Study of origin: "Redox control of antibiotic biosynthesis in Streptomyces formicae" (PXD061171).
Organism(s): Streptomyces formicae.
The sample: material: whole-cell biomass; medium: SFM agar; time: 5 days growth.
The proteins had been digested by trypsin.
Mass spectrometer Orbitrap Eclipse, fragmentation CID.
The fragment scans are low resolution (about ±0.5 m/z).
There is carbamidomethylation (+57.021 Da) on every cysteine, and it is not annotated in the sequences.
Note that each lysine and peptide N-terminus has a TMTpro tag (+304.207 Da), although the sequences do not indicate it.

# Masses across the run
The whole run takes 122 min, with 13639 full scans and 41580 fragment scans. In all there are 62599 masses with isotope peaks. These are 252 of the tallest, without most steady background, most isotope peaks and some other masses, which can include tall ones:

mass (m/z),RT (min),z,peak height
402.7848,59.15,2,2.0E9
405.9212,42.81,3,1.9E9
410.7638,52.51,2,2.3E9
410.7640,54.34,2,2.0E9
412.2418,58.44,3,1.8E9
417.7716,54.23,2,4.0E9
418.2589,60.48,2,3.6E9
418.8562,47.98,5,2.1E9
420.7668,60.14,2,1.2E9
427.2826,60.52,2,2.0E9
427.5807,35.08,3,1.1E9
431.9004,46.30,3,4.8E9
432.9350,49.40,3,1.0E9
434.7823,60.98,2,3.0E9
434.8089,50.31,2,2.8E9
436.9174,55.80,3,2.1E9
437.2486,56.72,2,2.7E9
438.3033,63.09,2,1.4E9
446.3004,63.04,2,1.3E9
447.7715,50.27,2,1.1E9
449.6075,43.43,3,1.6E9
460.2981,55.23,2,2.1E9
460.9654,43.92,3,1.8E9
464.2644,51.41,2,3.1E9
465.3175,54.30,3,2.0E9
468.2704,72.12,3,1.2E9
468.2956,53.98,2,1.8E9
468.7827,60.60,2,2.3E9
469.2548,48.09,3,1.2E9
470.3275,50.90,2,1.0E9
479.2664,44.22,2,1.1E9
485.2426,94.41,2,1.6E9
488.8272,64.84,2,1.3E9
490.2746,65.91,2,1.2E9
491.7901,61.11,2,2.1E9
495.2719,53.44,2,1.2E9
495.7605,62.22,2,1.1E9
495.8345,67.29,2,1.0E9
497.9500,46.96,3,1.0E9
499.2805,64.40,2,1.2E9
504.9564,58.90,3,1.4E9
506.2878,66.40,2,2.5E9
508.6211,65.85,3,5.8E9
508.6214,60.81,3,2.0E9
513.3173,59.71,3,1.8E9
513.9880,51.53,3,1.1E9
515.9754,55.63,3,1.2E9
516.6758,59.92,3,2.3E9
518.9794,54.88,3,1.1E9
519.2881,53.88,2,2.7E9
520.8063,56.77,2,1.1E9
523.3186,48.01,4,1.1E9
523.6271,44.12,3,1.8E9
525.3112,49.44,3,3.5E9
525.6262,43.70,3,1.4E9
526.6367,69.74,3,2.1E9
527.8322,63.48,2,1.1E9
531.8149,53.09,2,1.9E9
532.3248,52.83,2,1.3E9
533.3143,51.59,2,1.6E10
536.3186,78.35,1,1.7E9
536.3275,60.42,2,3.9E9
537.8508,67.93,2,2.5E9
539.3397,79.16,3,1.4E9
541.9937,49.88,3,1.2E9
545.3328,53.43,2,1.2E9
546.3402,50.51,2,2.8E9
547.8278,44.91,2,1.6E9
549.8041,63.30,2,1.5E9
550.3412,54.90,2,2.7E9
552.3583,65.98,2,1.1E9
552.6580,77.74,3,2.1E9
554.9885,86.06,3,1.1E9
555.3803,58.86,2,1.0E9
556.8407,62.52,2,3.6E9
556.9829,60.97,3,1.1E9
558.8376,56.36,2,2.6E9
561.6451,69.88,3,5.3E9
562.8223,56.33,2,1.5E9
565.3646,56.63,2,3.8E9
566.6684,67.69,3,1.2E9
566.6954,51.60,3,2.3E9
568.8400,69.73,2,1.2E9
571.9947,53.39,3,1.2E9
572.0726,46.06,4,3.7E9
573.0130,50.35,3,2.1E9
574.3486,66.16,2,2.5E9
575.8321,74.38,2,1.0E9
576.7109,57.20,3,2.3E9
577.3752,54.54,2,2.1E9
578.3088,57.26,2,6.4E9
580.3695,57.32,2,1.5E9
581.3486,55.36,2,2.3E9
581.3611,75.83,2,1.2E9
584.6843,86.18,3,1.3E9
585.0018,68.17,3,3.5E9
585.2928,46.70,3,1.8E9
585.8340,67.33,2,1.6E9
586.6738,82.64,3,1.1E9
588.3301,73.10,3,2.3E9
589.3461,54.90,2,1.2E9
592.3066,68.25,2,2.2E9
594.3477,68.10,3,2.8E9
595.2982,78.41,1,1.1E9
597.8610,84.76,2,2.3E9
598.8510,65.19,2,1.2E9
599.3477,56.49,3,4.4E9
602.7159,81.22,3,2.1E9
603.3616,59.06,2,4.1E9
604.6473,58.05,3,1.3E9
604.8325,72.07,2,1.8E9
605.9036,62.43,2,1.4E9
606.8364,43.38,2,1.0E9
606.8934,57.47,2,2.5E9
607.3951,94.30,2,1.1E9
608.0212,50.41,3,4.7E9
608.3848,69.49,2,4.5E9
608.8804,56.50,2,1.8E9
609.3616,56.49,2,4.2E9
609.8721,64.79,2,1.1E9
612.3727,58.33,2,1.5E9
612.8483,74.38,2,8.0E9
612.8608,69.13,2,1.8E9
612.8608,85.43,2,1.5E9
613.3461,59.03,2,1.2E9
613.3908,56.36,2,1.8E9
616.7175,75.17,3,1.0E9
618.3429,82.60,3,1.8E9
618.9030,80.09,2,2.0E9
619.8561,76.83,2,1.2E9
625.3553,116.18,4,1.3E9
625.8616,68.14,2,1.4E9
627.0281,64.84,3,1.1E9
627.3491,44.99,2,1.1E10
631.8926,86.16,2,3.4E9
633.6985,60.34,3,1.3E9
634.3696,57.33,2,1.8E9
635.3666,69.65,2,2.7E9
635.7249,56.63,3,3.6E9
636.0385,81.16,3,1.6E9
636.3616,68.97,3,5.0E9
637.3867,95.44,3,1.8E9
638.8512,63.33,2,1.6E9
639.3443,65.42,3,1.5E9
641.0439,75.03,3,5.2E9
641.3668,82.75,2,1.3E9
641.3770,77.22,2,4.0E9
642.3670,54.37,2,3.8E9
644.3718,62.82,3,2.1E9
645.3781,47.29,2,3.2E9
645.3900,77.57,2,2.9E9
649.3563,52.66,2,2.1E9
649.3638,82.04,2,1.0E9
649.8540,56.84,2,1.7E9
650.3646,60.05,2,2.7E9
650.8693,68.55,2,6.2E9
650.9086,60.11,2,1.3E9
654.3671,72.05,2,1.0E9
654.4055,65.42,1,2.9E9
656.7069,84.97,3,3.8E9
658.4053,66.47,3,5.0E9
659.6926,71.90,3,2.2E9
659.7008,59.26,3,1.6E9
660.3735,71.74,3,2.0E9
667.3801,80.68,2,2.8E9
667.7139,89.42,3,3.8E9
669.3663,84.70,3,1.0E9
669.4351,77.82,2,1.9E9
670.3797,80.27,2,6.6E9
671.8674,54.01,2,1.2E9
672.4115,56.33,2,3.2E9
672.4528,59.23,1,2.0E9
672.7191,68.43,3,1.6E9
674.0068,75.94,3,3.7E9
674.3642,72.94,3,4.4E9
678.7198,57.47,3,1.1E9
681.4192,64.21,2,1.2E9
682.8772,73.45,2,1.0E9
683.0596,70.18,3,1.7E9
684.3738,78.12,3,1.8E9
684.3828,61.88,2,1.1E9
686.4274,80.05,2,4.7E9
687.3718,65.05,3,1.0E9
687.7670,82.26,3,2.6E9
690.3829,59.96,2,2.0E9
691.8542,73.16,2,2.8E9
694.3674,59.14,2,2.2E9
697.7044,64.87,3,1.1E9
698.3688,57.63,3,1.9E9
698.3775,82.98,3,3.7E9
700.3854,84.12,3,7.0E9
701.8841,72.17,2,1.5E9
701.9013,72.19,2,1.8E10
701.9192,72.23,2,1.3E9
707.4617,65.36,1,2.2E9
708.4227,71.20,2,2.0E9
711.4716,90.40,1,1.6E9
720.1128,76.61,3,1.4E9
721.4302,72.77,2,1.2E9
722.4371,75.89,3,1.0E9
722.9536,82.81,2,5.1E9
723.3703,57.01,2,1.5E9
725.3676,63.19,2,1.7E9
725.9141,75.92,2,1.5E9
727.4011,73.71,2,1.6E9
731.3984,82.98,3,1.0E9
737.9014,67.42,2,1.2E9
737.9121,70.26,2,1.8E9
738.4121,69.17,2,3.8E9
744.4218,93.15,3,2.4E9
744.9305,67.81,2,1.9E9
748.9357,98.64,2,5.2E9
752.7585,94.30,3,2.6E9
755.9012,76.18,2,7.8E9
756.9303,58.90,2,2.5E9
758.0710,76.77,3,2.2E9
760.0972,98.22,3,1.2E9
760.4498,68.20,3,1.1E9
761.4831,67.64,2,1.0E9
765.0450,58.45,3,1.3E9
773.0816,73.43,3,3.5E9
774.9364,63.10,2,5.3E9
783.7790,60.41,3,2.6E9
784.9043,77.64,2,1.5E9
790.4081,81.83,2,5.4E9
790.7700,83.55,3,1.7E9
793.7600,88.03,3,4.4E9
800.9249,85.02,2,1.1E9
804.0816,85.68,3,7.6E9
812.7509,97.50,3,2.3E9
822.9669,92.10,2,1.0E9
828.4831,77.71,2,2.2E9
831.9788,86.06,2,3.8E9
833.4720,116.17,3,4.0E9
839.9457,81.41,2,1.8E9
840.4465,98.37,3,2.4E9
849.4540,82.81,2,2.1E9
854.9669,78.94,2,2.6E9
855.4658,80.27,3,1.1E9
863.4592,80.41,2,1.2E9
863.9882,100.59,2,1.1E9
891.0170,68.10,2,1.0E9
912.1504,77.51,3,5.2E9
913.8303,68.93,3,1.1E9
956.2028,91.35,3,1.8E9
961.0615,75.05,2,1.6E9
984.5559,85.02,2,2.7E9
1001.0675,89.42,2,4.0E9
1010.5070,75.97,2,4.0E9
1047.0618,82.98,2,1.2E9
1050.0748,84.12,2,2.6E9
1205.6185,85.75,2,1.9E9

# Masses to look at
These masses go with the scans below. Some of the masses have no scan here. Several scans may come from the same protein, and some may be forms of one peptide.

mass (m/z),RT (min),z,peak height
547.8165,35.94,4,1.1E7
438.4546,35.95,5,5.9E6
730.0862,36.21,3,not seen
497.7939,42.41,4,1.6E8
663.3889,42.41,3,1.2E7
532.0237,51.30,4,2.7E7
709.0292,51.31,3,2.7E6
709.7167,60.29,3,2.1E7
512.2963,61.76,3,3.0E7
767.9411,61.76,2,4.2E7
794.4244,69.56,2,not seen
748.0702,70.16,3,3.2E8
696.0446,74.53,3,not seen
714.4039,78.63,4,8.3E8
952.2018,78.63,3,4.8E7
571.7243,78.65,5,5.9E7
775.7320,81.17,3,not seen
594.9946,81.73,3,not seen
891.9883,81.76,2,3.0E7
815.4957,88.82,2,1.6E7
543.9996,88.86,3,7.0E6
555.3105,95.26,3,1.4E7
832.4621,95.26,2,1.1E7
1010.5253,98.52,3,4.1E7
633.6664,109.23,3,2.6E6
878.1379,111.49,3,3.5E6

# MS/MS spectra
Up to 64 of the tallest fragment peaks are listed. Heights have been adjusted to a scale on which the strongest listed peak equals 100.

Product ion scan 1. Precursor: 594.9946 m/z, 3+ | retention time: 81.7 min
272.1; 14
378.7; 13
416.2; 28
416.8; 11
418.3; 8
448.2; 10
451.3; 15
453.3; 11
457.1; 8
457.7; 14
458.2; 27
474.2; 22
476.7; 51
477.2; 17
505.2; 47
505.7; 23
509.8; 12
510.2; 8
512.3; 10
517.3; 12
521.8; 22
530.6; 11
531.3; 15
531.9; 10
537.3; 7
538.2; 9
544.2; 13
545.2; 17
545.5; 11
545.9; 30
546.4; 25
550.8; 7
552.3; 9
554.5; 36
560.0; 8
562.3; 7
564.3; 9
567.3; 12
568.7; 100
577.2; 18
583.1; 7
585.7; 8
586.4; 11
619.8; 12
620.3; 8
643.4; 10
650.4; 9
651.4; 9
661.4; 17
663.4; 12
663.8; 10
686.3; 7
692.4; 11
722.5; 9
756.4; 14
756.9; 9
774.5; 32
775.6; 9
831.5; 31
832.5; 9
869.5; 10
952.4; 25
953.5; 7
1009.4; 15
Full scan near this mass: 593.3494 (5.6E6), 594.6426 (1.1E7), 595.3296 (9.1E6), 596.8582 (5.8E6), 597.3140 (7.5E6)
Likeliest peptide: IVGSIGPYFSGEPR, confident
Source protein: Iminophenyl-pyruvate dimer synthase domain-containing protein (KY5_0650, A0A291Q2D9)
Annotation: y(2) 272.1 | y(4) 458.2 | y(5) 545.2 | y(8) 952.4 | y(8)++ 476.7 | y(9) 1009.4 | y(9)++ 505.2 | y(10)++ 562.3 | b(1) 418.3 | b(2) 517.3 | b(4) 661.4 | b(5) 774.5 | b(6) 831.5 | b(9)++ 619.8 | b(10)++ 663.4 | b(12)++ 756.9 | b(4)-H2O 643.4 | b(8)-H2O++ 537.3 | a(3) or b(8)++ 546.4 | y(6) or b(11)++ 692.4 | b(5) isotope 775.6 | b(6) isotope 832.5 | y(8) isotope 953.5

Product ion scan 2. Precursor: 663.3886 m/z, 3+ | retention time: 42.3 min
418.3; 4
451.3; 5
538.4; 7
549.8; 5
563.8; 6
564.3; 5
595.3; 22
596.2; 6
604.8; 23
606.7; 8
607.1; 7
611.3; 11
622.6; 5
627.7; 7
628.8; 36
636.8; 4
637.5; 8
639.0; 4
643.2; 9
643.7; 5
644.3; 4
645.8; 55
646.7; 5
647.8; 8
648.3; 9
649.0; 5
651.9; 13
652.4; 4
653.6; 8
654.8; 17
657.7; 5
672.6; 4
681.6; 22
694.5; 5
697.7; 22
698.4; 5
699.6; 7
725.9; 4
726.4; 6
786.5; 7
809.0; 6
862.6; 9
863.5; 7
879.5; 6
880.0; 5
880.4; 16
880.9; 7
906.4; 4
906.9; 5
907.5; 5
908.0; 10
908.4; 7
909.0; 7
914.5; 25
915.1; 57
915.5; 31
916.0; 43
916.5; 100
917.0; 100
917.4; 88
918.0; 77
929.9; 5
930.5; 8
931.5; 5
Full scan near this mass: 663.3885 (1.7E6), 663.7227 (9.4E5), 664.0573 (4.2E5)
Likeliest peptide: ISRPHGSSPAVGSK, probable
Source protein: Multifunctional 2-oxoglutarate metabolism enzyme (KY5_5413c, A0A291QFE9)
Annotation: y(1) 451.3 | y(2) 538.4 | y(3) 595.3 | y(4) 694.5 | y(6) 862.6 | b(1) 418.3 | b(10)++ 648.3 | b(11)++ 697.7 | y(3) isotope 596.2

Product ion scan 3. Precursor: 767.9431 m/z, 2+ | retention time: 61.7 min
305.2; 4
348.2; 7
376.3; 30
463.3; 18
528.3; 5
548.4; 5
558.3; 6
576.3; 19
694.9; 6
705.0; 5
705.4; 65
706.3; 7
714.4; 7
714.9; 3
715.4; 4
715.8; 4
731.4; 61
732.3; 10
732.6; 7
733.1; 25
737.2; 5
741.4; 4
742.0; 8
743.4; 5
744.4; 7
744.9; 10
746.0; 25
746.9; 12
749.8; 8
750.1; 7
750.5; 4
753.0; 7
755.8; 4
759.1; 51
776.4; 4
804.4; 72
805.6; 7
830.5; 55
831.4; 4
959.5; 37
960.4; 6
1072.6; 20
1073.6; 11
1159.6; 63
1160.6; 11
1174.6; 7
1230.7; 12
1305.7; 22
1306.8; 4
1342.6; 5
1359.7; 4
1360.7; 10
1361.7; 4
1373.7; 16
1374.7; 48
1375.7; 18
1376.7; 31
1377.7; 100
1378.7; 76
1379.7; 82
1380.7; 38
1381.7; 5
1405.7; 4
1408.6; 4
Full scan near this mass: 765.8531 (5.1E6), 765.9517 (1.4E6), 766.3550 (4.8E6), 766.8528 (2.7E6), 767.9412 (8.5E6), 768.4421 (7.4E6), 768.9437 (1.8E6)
Likeliest peptide: ASIEVPTATSVR, confident
Source protein: Multifunctional 2-oxoglutarate metabolism enzyme (KY5_5413c, A0A291QFE9)
Annotation: y(7) 731.4 | y(8) 830.5 | y(9) 959.5 | y(10) 1072.6 | y(11) 1159.6 | b(1) 376.3 | b(2) 463.3 | b(3) 576.3 | b(4) 705.4 | b(5) 804.4 | b(8) 1073.6 | b(9) 1174.6 | b(11) 1360.7 | y(7)-NH3 714.4 | b(3)-H2O 558.3 | a(1) 348.2 | a(3) 548.4 | a(5) 776.4 | precursor-H2O++ 759.1 | b(4) isotope 706.3 | y(7) isotope 732.3 | b(5) isotope 805.6 | y(8) isotope 831.4 | y(9) isotope 960.4 | y(11) isotope 1160.6 | b(11) isotope 1361.7

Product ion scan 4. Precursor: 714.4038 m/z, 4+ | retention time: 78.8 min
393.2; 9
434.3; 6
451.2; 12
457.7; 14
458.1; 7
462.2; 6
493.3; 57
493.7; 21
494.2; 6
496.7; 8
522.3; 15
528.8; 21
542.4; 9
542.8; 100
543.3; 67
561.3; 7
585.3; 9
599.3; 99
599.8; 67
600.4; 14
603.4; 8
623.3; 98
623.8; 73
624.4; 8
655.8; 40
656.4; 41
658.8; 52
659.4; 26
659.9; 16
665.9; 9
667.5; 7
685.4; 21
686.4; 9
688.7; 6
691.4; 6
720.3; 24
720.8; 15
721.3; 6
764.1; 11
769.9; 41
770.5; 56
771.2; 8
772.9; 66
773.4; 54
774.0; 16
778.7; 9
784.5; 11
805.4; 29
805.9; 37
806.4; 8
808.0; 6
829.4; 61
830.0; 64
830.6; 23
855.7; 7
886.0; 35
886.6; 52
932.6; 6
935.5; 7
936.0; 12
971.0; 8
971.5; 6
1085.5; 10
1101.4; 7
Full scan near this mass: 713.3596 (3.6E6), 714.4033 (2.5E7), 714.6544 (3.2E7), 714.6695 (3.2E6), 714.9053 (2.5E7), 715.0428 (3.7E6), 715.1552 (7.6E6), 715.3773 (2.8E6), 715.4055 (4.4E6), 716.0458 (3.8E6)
Likeliest peptide: EVHDEAVLLEVAPGVHAVYAK, confident
Source protein: Preprotein translocase subunit YajC (KY5_1301c, A0A291Q3N5)
Annotation: y(1) 451.2 | y(2) 522.3 | y(3) 685.4 | y(4) 784.5 | y(5) 855.7 | y(6)++ 496.7 | y(9)++ 623.3 | y(10)++ 658.8 | y(12)++ 772.9 | y(13)++ 830.0 | y(14)++ 886.0 | y(15)++ 936.0 | y(16)++ 971.0 | y(20)+++ 808.0 | b(5)++ 457.7 | b(6)++ 493.3 | b(7)++ 542.8 | b(8)++ 599.3 | b(10)++ 720.3 | b(11)++ 769.9 | b(12)++ 805.9 | b(18)++ 1085.5 | b(19)+++ 778.7 | y(12)-H2O++ 764.1 | b(4)++ or y(4)++ 393.2 | y(3) isotope 686.4

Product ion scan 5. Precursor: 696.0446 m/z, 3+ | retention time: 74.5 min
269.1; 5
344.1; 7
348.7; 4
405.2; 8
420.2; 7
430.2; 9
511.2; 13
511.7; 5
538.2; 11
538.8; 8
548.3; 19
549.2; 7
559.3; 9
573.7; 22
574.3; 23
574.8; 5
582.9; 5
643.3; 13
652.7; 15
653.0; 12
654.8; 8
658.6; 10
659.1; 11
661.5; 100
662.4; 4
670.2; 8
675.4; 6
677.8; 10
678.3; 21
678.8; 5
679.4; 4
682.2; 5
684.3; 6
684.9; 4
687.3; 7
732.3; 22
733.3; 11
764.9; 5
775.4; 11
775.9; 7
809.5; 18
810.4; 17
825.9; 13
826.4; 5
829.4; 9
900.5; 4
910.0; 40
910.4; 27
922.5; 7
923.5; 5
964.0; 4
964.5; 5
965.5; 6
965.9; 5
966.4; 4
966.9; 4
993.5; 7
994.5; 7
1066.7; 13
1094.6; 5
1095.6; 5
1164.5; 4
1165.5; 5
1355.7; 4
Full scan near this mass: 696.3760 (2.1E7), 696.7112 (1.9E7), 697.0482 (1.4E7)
Likeliest peptide: DQPSPYTAIIHEAALR, confident
Source protein: Putative DNA-binding protein (KY5_5009c, A0A291QET7)
Annotation: y(4) 430.2 | y(5) 559.3 | y(6)++ 348.7 | y(7) 809.5 | y(7)++ 405.2 | y(8) 922.5 | y(9) 993.5 | y(10) 1094.6 | y(12)++ 677.8 | b(1) 420.2 | b(2) 548.3 | b(4) 732.3 | b(5) 829.4 | b(8) 1164.5 | b(8)++ 582.9 | y(10)-H2O++ 538.8 | b(8)-H2O++ 573.7 | a(6) 964.5 | b(2) isotope 549.2 | b(4) isotope 733.3 | y(8) isotope 923.5

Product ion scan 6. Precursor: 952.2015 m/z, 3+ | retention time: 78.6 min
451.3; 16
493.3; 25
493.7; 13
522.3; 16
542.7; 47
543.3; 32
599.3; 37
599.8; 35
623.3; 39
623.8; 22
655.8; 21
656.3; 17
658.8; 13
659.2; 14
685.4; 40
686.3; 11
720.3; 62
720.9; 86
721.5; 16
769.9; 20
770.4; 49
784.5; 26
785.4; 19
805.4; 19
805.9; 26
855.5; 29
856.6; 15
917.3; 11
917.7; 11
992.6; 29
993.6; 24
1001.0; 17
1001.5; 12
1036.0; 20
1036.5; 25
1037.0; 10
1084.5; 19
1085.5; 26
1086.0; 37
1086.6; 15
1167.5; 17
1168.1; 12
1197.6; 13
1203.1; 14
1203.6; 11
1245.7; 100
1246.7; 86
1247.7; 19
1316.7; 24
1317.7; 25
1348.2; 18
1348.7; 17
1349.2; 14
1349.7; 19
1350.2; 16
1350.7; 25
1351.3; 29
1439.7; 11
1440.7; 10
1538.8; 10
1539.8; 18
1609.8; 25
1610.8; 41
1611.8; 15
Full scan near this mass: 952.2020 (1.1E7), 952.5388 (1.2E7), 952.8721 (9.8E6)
Same neutral mass as scan 4, in a different charge state and at about the same time. Recurring here: scan 4's b(8)++, b(12)++, y(1), y(2), y(3), y(4), y(5) and y(10)++.
Likeliest peptide: EVHDEAVLLEVAPGVHAVYAK, confident
Source protein: Preprotein translocase subunit YajC (KY5_1301c, A0A291Q3N5)
Annotation: y(1) 451.3 | y(2) 522.3 | y(3) 685.4 | y(4) 784.5 | y(5) 855.5 | y(6) 992.6 | y(9) 1245.7 | y(10) 1316.7 | y(10)++ 658.8 | b(6)++ 493.3 | b(7) 1084.5 | b(7)++ 542.7 | b(8) 1197.6 | b(8)++ 599.3 | b(9)++ 655.8 | b(10) 1439.7 | b(10)++ 720.9 | b(11) 1538.8 | b(11)++ 770.4 | b(12) 1609.8 | b(12)++ 805.9 | b(18)++ 1086.0 | b(17)++ or y(17)++ 1036.0 | y(3) isotope 686.3 | y(5) isotope 856.6 | y(9) isotope 1246.7 | b(10) isotope 1440.7

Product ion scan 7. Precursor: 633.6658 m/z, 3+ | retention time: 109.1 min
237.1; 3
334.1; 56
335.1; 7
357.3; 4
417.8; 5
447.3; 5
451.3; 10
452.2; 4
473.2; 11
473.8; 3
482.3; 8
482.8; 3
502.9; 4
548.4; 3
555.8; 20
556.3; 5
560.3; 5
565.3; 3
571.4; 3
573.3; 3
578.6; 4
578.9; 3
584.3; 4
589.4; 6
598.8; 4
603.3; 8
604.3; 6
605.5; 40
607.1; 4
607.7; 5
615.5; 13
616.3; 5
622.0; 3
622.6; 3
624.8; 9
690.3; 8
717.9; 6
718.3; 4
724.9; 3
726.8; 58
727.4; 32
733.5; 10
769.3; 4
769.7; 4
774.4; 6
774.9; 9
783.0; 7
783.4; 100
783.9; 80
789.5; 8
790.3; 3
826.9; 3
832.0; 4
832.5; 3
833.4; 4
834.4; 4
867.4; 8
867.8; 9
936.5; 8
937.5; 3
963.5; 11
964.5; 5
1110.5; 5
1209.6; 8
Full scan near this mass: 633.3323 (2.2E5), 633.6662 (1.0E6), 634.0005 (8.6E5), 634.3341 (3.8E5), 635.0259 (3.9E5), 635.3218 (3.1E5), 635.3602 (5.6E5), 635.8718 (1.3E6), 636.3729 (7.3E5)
Likeliest peptide: WIETEFVNEIPAF, probable
Source protein: biotin carboxylase (KY5_5057c, A0A291QF60)
Annotation: y(2) 237.1 | y(3) 334.1 | y(4) 447.3 | y(6) 690.3 | y(7) 789.5 | y(8) 936.5 | b(3) 733.5 | b(4) 834.4 | b(5) 963.5 | b(5)++ 482.3 | b(6) 1110.5 | b(6)++ 555.8 | b(7) 1209.6 | b(7)++ 605.5 | b(9)++ 726.8 | b(10)++ 783.4 | b(11)++ 832.0 | b(12)++ 867.8 | b(10)-H2O++ or b(10)-NH3++ 774.9 | y(7) isotope 790.3 | y(8) isotope 937.5 | b(5) isotope 964.5

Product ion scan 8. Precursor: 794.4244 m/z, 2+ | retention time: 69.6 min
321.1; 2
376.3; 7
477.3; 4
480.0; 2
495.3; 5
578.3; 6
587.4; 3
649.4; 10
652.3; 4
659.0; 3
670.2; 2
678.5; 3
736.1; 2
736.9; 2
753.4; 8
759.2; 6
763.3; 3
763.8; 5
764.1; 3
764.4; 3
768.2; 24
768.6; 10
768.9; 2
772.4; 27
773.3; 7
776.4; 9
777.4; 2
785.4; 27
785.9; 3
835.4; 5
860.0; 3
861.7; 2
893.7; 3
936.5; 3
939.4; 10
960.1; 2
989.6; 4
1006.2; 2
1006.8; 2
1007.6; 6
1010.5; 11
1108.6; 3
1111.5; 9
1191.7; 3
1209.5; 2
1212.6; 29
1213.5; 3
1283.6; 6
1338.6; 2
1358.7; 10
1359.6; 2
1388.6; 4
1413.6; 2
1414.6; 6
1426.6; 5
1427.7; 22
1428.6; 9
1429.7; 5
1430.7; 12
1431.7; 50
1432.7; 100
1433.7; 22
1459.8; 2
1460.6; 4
Likeliest peptide: ATTAWTATTFGR, confident
Source protein: Serine aminopeptidase S33 domain-containing protein (KY5_0015c, A0A291Q0K5)
Annotation: y(6) 652.3 | y(7) 753.4 | y(8) 939.4 | y(9) 1010.5 | y(10) 1111.5 | y(11) 1212.6 | b(1) 376.3 | b(2) 477.3 | b(3) 578.3 | b(4) 649.4 | b(5) 835.4 | b(6) 936.5 | b(7) 1007.6 | b(8) 1108.6 | b(9) 1209.5 | b(11) 1413.6 | b(7)-H2O 989.6 | b(9)-H2O 1191.7 | b(10)-H2O 1338.6 | precursor-H2O++ 785.4 | y(11) isotope 1213.5

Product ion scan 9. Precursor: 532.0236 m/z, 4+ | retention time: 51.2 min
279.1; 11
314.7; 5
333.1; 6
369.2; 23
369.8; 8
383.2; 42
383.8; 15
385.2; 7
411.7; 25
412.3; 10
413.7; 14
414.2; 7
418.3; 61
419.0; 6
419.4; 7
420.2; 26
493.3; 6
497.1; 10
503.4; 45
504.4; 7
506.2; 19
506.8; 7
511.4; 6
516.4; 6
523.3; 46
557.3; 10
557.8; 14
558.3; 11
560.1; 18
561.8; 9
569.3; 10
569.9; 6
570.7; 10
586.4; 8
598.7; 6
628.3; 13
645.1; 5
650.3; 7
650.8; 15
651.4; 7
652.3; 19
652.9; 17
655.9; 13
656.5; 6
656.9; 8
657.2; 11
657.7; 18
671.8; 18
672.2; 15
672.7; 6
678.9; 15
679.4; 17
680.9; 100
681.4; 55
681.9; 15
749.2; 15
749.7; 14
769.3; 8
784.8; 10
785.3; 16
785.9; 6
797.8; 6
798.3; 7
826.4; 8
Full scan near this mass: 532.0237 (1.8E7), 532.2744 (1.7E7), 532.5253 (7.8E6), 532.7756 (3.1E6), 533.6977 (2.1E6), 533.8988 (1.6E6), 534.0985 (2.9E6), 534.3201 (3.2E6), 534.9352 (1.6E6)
Likeliest peptide: LLPHGYEGQGPDHSSAR, confident
Source protein: Multifunctional 2-oxoglutarate metabolism enzyme (KY5_5413c, A0A291QFE9)
Annotation: y(3) 333.1 | y(4) 420.2 | y(5) 557.3 | y(6) 672.2 | y(7) 769.3 | y(8) 826.4 | y(8)++ 413.7 | y(10)++ 506.2 | y(11)++ 570.7 | y(12)++ 652.3 | y(13)++ 680.9 | y(14)++ 749.2 | y(15)++ 797.8 | b(1) 418.3 | b(3) 628.3 | b(4)++ 383.2 | b(5)++ 411.7 | b(7)++ 557.8 | b(8)++ 586.4 | b(10)++ 678.9 | b(12)++ 784.8 | a(2) 503.4

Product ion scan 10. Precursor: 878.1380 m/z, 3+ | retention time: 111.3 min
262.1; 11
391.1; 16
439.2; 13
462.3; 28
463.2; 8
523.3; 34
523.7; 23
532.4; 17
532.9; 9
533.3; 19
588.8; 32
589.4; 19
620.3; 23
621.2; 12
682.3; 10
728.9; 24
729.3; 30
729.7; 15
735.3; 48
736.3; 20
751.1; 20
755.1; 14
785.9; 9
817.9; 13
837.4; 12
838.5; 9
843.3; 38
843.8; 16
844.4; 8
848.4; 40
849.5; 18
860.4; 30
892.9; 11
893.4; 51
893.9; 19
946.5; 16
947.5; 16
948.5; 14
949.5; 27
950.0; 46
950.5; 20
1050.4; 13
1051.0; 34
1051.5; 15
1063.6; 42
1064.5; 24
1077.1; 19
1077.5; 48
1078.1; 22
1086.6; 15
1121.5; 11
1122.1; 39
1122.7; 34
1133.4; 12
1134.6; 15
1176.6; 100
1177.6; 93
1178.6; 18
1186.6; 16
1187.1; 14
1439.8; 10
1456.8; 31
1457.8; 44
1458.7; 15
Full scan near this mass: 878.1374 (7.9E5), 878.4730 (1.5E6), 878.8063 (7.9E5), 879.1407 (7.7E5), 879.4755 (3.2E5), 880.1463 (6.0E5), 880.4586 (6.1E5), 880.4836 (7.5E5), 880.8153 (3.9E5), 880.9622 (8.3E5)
Likeliest peptide: SLEGGESVIPLLDAVIDSAAESR, confident
Source protein: Multifunctional 2-oxoglutarate metabolism enzyme (KY5_5413c, A0A291QFE9)
Annotation: y(2) 262.1 | y(3) 391.1 | y(4) 462.3 | y(5) 533.3 | y(6) 620.3 | y(7) 735.3 | y(8) 848.4 | y(9) 947.5 | y(11) 1133.4 | y(14) 1456.8 | y(14)++ 729.3 | b(8) 1063.6 | b(9) 1176.6 | b(9)++ 588.8 | b(14)++ 843.3 | b(15)++ 893.4 | b(16)++ 950.0 | b(18)++ 1051.0 | b(19)++ 1086.6 | b(7)-H2O 946.5 | b(19)-H2O++ 1077.1 | b(20)++ or y(22)++ 1121.5 | y(4) isotope 463.2 | y(6) isotope 621.2 | y(7) isotope 736.3 | b(9) isotope 1177.6

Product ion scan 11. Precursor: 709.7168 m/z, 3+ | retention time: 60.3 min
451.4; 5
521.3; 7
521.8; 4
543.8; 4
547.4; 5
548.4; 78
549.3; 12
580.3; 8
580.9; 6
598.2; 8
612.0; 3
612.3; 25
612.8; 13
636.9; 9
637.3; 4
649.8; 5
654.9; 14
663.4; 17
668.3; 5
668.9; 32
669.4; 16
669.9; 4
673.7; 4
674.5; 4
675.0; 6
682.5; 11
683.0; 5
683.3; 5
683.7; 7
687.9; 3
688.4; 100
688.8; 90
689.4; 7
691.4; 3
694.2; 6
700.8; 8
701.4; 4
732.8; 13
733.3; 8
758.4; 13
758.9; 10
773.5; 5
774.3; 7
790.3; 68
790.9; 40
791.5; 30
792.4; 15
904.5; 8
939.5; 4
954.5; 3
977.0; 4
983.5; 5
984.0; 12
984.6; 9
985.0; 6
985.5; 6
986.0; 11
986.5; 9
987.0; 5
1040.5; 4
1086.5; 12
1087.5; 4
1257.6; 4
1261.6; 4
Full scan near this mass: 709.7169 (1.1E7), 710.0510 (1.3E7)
Likeliest peptide: TTGVEFM[Oxidation]HIQDPK, confident
Source protein: Multifunctional 2-oxoglutarate metabolism enzyme (KY5_5413c, A0A291QFE9)
Annotation: y(1) 451.4 | y(2) 548.4 | y(4) 791.5 | y(5) 904.5 | y(6)++ 521.3 | y(8)++ 668.3 | b(6) 939.5 | b(7) 1086.5 | b(7)++ 543.8 | b(8)++ 612.3 | b(11)++ 790.3 | y(3) or b(4) 663.4 | y(9)++ or b(10)++ 732.8 | y(2) isotope 549.3 | b(7) isotope 1087.5

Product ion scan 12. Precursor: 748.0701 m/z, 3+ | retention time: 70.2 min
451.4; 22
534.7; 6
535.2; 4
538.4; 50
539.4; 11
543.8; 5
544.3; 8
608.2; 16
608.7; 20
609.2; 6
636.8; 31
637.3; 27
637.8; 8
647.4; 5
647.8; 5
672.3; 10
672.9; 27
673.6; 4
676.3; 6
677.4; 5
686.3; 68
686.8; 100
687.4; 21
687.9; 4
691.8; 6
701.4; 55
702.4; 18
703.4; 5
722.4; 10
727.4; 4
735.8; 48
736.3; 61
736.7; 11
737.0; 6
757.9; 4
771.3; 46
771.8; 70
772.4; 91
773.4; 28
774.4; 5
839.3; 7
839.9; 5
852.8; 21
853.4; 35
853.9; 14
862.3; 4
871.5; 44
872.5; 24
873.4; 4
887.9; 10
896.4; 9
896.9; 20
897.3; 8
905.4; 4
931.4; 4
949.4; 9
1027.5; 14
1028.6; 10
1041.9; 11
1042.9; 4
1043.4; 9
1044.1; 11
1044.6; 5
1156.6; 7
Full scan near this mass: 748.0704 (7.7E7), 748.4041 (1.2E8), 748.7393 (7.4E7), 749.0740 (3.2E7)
Likeliest peptide: ELEWSHEGVVAYSK, confident
Source protein: Cytochrome bc1 complex Rieske iron-sulfur subunit (KY5_2134c, A0A291Q6B9)
Annotation: y(1) 451.4 | y(2) 538.4 | y(3) 701.4 | y(4) 772.4 | y(5) 871.5 | y(7) 1027.5 | y(8) 1156.6 | y(9)++ 647.4 | b(3) 676.3 | b(4) 862.3 | b(5) 949.4 | b(6)++ 543.8 | b(7)++ 608.7 | b(8)++ 636.8 | b(9)++ 686.8 | b(10)++ 736.3 | b(11)++ 771.8 | b(12)++ 853.4 | b(5)-H2O 931.4 | y(2) isotope 539.4 | y(3) isotope 702.4 | y(4) isotope 773.4 | y(5) isotope 872.5 | y(7) isotope 1028.6

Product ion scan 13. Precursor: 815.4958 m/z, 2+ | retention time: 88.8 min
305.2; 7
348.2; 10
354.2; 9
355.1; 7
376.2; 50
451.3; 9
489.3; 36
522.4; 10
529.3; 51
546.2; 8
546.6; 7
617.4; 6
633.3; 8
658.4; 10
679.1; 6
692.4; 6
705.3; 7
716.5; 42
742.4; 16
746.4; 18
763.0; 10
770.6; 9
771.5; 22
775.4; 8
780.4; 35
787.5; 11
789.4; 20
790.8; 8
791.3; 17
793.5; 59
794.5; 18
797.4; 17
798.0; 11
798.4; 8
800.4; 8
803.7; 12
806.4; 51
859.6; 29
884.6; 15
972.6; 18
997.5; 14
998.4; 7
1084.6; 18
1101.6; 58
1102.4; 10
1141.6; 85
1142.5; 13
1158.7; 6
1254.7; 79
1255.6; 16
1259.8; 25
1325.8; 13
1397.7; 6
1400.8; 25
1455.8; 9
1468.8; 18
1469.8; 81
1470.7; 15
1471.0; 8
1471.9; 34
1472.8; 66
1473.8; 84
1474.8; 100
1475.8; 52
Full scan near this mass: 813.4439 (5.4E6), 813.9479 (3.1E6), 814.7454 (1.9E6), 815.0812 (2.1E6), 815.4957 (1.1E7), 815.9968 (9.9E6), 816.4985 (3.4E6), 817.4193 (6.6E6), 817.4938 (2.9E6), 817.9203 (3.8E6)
Likeliest peptide: AIGSLLLEGTPVR, confident
Source protein: Multifunctional 2-oxoglutarate metabolism enzyme (KY5_5413c, A0A291QFE9)
Annotation: y(5) 529.3 | y(6) 658.4 | y(7) 771.5 | y(8) 884.6 | y(9) 997.5 | y(10) 1084.6 | y(11) 1141.6 | y(12) 1254.7 | b(1) 376.2 | b(2) 489.3 | b(3) 546.2 | b(4) 633.3 | b(5) 746.4 | b(6) 859.6 | b(7) 972.6 | b(8) 1101.6 | b(9) 1158.7 | b(10) 1259.8 | b(12) 1455.8 | y(3)-NH3 354.2 | a(1) 348.2 | precursor-H2O++ 806.4 | y(9) isotope 998.4 | y(11) isotope 1142.5 | y(12) isotope 1255.6

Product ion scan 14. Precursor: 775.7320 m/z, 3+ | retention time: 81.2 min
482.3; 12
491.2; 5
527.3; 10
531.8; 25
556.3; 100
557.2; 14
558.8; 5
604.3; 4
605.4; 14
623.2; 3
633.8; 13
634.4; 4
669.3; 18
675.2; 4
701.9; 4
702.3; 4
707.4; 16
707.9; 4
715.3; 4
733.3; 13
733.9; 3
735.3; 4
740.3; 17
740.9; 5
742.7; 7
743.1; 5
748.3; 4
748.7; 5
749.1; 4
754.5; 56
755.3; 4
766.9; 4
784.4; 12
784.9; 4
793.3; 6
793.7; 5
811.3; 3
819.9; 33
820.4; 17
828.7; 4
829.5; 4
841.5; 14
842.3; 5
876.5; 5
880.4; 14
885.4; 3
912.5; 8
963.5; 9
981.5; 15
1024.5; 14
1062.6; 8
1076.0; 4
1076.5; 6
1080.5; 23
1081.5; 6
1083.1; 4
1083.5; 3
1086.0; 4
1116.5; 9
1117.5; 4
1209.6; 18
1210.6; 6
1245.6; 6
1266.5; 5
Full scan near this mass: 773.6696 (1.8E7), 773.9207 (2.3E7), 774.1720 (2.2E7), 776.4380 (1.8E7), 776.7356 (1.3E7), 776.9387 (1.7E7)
Likeliest peptide: ALDEFTVEGM[Oxidation]ATAIPFHR, confident
Source protein: biotin carboxylase (KY5_5057c, A0A291QF60)
Annotation: y(4) 556.3 | y(5) 669.3 | y(6) 740.3 | y(7) 841.5 | y(8) 912.5 | y(10) 1116.5 | y(10)++ 558.8 | y(11) 1245.6 | y(11)++ 623.2 | b(3) 604.3 | b(4) 733.3 | b(5) 880.4 | b(6) 981.5 | b(7) 1080.5 | b(8) 1209.6 | b(8)++ 605.4 | b(9)++ 633.8 | b(10)++ 707.4 | b(12)++ 793.3 | b(14)++ 885.4 | b(17)++ 1076.0 | b(6)-H2O 963.5 | b(7)-H2O 1062.6 | b(12)-H2O++ 784.4 | b(13)-H2O++ 819.9 | y(4) isotope 557.2 | y(7) isotope 842.3 | b(7) isotope 1081.5 | y(10) isotope 1117.5 | b(8) isotope 1210.6

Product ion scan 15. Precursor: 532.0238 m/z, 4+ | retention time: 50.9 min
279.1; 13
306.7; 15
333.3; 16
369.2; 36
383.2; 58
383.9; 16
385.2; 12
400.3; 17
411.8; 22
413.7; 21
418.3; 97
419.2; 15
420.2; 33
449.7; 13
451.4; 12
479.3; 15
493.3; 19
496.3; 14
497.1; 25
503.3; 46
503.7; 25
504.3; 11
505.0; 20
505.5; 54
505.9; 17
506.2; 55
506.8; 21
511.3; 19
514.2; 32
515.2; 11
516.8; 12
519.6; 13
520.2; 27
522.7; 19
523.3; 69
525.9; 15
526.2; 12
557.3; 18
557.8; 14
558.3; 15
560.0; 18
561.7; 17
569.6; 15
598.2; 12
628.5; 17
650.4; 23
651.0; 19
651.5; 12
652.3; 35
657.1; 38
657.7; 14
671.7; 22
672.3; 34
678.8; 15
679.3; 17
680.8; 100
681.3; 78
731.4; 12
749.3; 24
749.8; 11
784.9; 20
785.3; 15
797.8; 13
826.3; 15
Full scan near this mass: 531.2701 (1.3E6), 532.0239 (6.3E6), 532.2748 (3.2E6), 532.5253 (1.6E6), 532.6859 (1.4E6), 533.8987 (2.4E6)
Same precursor as scan 9 and at about the same time. The peaks in common include that scan's y(6), y(8), y(8)++, y(10)++, y(12)++, y(13)++, y(14)++ and y(15)++.
Likeliest peptide: LLPHGYEGQGPDHSSAR, confident
Source protein: Multifunctional 2-oxoglutarate metabolism enzyme (KY5_5413c, A0A291QFE9)
Annotation: y(3) 333.3 | y(4) 420.2 | y(5) 557.3 | y(6) 672.3 | y(8) 826.3 | y(8)++ 413.7 | y(10)++ 506.2 | y(12)++ 652.3 | y(13)++ 680.8 | y(14)++ 749.3 | y(15)++ 797.8 | b(1) 418.3 | b(3) 628.5 | b(4)++ 383.2 | b(9)++ 650.4 | b(12)++ 784.9 | a(2) 503.3 | b(1) isotope 419.2

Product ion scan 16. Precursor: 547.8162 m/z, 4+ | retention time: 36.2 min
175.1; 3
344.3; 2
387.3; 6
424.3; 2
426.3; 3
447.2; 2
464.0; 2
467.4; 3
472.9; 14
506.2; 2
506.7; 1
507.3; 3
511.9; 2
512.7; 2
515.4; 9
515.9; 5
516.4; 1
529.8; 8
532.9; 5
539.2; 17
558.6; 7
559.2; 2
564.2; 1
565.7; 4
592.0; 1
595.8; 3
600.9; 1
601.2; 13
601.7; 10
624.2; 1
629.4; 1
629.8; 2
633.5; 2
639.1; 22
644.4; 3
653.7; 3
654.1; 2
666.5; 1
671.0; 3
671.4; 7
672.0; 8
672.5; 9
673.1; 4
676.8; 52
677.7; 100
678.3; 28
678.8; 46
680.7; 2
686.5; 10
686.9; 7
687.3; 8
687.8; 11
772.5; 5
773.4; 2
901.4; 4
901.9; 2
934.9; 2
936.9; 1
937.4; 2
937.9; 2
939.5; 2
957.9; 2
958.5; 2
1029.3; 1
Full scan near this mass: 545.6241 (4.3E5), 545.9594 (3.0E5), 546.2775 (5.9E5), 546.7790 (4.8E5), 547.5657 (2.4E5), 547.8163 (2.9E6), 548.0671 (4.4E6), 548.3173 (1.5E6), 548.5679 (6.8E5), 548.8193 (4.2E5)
Likeliest peptide: KRHEQEQEQLVR, confident
Source protein: Multifunctional 2-oxoglutarate metabolism enzyme (KY5_5413c, A0A291QFE9)
Annotation: y(1) 175.1 | y(3) 387.3 | y(5) 644.4 | y(6) 772.5 | b(9)+++ 601.7 | b(11)+++ 672.5 | y(4) or y(8)++ 515.4 | y(6) isotope 773.4

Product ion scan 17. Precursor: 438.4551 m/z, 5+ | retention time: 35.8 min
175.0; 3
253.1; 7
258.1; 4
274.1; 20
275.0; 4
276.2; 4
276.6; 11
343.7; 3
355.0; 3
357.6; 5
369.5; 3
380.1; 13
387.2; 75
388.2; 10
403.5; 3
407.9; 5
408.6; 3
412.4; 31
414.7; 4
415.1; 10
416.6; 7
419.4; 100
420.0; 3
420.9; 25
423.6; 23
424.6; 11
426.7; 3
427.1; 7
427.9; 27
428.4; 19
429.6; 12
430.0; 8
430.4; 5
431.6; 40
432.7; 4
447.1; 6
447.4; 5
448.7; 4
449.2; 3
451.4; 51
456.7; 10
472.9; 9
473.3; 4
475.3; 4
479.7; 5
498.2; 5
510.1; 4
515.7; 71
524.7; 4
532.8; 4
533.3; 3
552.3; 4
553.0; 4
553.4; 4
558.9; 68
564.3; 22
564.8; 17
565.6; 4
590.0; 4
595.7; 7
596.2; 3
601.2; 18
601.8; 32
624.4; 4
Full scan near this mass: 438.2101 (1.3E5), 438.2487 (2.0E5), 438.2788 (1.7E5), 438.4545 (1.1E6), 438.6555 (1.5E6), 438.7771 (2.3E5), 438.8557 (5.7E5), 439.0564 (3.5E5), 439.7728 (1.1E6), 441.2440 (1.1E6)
Likeliest peptide: KRHEQEQEQLVR, probable
Source protein: Multifunctional 2-oxoglutarate metabolism enzyme (KY5_5413c, A0A291QFE9)
Annotation: y(1) 175.0 | y(2) 274.1 | y(3) 387.2 | y(7)++ 451.4 | b(8)+++ 558.9 | y(3) isotope 388.2

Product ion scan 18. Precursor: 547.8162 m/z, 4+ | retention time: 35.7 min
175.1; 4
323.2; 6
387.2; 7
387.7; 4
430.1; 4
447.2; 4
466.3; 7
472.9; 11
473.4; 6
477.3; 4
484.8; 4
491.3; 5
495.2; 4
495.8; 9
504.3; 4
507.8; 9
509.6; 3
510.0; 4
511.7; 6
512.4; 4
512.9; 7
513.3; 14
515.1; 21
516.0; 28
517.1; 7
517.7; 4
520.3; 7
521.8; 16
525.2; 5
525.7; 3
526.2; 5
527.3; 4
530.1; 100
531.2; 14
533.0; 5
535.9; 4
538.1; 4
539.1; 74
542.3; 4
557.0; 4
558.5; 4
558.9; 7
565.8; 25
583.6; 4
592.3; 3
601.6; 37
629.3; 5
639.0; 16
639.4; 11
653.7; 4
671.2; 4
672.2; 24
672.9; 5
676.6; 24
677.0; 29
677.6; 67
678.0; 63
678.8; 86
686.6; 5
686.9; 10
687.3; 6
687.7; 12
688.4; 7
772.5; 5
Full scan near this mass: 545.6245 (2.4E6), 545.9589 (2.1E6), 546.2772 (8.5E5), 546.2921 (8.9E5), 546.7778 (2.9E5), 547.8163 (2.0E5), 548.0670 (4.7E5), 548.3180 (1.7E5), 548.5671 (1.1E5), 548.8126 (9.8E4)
Same precursor as scan 16 and at about the same time. Shared peaks include scan 16's b(9)+++, b(11)+++, y(1), y(3) and y(6).
Likeliest peptide: KRHEQEQEQLVR, confident
Source protein: Multifunctional 2-oxoglutarate metabolism enzyme (KY5_5413c, A0A291QFE9)
Annotation: y(1) 175.1 | y(3) 387.2 | y(6) 772.5 | b(9)+++ 601.6 | b(11)+++ 672.2 | y(4) or y(8)++ 515.1 | y(10)-H2O++ or b(10)+++ 639.4

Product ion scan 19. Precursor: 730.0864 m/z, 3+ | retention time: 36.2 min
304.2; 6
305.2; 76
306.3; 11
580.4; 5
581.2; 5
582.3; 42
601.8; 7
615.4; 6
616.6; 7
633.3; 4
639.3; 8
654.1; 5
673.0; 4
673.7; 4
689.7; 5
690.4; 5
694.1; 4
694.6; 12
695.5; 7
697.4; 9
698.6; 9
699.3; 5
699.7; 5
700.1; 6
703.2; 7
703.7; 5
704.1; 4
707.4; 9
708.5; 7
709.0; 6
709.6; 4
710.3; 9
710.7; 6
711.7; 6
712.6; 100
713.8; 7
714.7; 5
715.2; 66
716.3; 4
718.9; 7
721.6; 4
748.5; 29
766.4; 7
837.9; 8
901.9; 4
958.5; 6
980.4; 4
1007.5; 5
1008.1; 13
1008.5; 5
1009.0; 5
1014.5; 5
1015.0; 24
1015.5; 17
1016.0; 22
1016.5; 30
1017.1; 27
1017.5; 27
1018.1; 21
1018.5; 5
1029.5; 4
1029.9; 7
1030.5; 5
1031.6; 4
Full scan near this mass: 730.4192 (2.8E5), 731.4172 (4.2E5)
Likeliest peptide: KRHEQEQEQLVR, probable
Source protein: Multifunctional 2-oxoglutarate metabolism enzyme (KY5_5413c, A0A291QFE9)
Annotation: y(8) 1029.5 | b(6)++ 709.0 | b(8)++ 837.9 | b(11)++ 1008.1

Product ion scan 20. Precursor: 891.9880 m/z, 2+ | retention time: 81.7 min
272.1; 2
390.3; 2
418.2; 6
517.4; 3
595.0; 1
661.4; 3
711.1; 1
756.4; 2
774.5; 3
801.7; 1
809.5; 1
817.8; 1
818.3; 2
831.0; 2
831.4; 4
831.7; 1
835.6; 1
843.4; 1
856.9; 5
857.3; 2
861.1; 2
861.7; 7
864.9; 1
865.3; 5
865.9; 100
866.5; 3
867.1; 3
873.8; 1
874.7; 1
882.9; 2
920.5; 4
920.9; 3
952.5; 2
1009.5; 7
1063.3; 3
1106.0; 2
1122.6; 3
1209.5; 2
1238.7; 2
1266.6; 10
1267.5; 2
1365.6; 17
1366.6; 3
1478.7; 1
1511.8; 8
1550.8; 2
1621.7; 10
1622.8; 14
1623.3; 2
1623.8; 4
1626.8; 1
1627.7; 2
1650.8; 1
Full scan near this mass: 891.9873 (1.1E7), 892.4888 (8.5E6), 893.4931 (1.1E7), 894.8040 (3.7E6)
Same neutral mass as scan 1, in a different charge state and at about the same time. The peaks in common include scan 1's b(1), b(2), b(4), b(5), b(6) and y(9).
Likeliest peptide: IVGSIGPYFSGEPR, confident
Source protein: Iminophenyl-pyruvate dimer synthase domain-containing protein (KY5_0650, A0A291Q2D9)
Annotation: y(9) 1009.5 | y(10) 1122.6 | y(12) 1266.6 | y(13) 1365.6 | b(1) 418.2 | b(2) 517.4 | b(4) 661.4 | b(5) 774.5 | b(6) 831.4 | b(9) 1238.7 | b(12) 1511.8 | a(1) 390.3 | y(12) isotope 1267.5 | y(13) isotope 1366.6

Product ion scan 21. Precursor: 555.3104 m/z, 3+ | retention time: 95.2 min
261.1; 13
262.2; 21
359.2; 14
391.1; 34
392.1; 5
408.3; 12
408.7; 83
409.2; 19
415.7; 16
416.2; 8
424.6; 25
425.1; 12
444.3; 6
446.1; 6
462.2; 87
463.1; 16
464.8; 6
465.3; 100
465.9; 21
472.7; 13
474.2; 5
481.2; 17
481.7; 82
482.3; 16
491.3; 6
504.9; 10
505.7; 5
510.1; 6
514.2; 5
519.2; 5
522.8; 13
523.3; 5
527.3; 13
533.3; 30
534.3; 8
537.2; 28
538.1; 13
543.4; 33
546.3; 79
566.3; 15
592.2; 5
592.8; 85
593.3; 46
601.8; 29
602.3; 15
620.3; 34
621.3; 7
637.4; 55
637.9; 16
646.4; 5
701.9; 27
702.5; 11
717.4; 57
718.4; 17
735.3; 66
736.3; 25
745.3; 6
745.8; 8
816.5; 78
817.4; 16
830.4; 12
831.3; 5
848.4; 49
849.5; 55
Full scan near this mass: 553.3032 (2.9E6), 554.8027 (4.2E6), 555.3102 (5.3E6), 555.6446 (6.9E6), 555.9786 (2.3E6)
Against scan 10, the neutral mass is about 968.48 Da lighter. Recurring here: scan 10's y(2), y(3), y(4), y(5), y(6), y(7) and y(8). Moved by the same mass, divided by the ion's charge: that scan's b(16)++ to 465.3 (b(6)++ here), b(18)++ to 566.3 (b(8)++ here).
Likeliest peptide: LLDAVIDSAAESR, confident
Source protein: Multifunctional 2-oxoglutarate metabolism enzyme (KY5_5413c, A0A291QFE9)
Annotation: y(2) 262.2 | y(3) 391.1 | y(4) 462.2 | y(5) 533.3 | y(6) 620.3 | y(7) 735.3 | y(8) 848.4 | y(9)++ 474.2 | b(3) 646.4 | b(4) 717.4 | b(5) 816.5 | b(6)++ 465.3 | b(7)++ 522.8 | b(8)++ 566.3 | b(9)++ 601.8 | b(10)++ 637.4 | b(11)++ 701.9 | b(12)++ 745.3 | y(4)-H2O 444.3 | b(9)-H2O++ 592.8 | y(7)-H2O++ or b(4)++ 359.2 | y(3) isotope 392.1 | y(4) isotope 463.1 | y(5) isotope 534.3 | y(6) isotope 621.3 | b(4) isotope 718.4 | y(7) isotope 736.3 | b(5) isotope 817.4

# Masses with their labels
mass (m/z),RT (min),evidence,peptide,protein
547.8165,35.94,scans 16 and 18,KRHEQEQEQLVR,Multifunctional 2-oxoglutarate metabolism enzyme (A0A291QFE9)
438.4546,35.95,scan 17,KRHEQEQEQLVR,Multifunctional 2-oxoglutarate metabolism enzyme (A0A291QFE9)
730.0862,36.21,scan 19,KRHEQEQEQLVR,Multifunctional 2-oxoglutarate metabolism enzyme (A0A291QFE9)
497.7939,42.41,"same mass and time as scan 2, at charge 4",ISRPHGSSPAVGSK,Multifunctional 2-oxoglutarate metabolism enzyme (A0A291QFE9)
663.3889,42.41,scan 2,ISRPHGSSPAVGSK,Multifunctional 2-oxoglutarate metabolism enzyme (A0A291QFE9)
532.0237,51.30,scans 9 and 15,LLPHGYEGQGPDHSSAR,Multifunctional 2-oxoglutarate metabolism enzyme (A0A291QFE9)
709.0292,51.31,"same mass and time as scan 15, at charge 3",LLPHGYEGQGPDHSSAR,Multifunctional 2-oxoglutarate metabolism enzyme (A0A291QFE9)
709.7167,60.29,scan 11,TTGVEFM[Oxidation]HIQDPK,Multifunctional 2-oxoglutarate metabolism enzyme (A0A291QFE9)
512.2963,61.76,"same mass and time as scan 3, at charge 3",ASIEVPTATSVR,Multifunctional 2-oxoglutarate metabolism enzyme (A0A291QFE9)
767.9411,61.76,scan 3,ASIEVPTATSVR,Multifunctional 2-oxoglutarate metabolism enzyme (A0A291QFE9)
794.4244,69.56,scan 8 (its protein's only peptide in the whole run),ATTAWTATTFGR,Serine aminopeptidase S33 domain-containing protein (A0A291Q0K5) (rests on one peptide)
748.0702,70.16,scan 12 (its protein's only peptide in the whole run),ELEWSHEGVVAYSK,Cytochrome bc1 complex Rieske iron-sulfur subunit (A0A291Q6B9) (rests on one peptide)
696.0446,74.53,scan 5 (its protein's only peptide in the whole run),DQPSPYTAIIHEAALR,Putative DNA-binding protein (A0A291QET7) (rests on one peptide)
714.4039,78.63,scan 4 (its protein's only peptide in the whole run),EVHDEAVLLEVAPGVHAVYAK,Preprotein translocase subunit YajC (A0A291Q3N5) (rests on one peptide)
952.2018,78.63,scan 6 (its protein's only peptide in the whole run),EVHDEAVLLEVAPGVHAVYAK,Preprotein translocase subunit YajC (A0A291Q3N5) (rests on one peptide)
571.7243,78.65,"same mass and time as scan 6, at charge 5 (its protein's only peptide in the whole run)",EVHDEAVLLEVAPGVHAVYAK,Preprotein translocase subunit YajC (A0A291Q3N5) (rests on one peptide)
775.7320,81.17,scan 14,ALDEFTVEGM[Oxidation]ATAIPFHR,biotin carboxylase (A0A291QF60)
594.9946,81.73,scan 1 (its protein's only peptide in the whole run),IVGSIGPYFSGEPR,Iminophenyl-pyruvate dimer synthase domain-containing protein (A0A291Q2D9) (rests on one peptide)
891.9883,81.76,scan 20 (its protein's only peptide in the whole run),IVGSIGPYFSGEPR,Iminophenyl-pyruvate dimer synthase domain-containing protein (A0A291Q2D9) (rests on one peptide)
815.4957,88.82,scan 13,AIGSLLLEGTPVR,Multifunctional 2-oxoglutarate metabolism enzyme (A0A291QFE9)
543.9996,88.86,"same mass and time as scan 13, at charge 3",AIGSLLLEGTPVR,Multifunctional 2-oxoglutarate metabolism enzyme (A0A291QFE9)
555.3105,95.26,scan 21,LLDAVIDSAAESR,Multifunctional 2-oxoglutarate metabolism enzyme (A0A291QFE9)
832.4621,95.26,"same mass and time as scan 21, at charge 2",LLDAVIDSAAESR,Multifunctional 2-oxoglutarate metabolism enzyme (A0A291QFE9)
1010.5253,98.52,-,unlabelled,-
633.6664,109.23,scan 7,WIETEFVNEIPAF,biotin carboxylase (A0A291QF60)
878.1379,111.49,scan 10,SLEGGESVIPLLDAVIDSAAESR,Multifunctional 2-oxoglutarate metabolism enzyme (A0A291QFE9)

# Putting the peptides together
- Scans 2, 3, 9, 10, 11, 13, 15, 16, 17, 18, 19 and 21: 8 peptides of Multifunctional 2-oxoglutarate metabolism enzyme (KY5_5413c, A0A291QFE9). These scans cover residues 159-170, 488-500, 550-572, 922-934, 1039-1055 and 1231-1256 of its 1261 residues.
- Scans 7 and 14: 2 peptides of biotin carboxylase (KY5_5057c, A0A291QF60). These scans cover residues 403-420 and 445-457 of its 591 residues.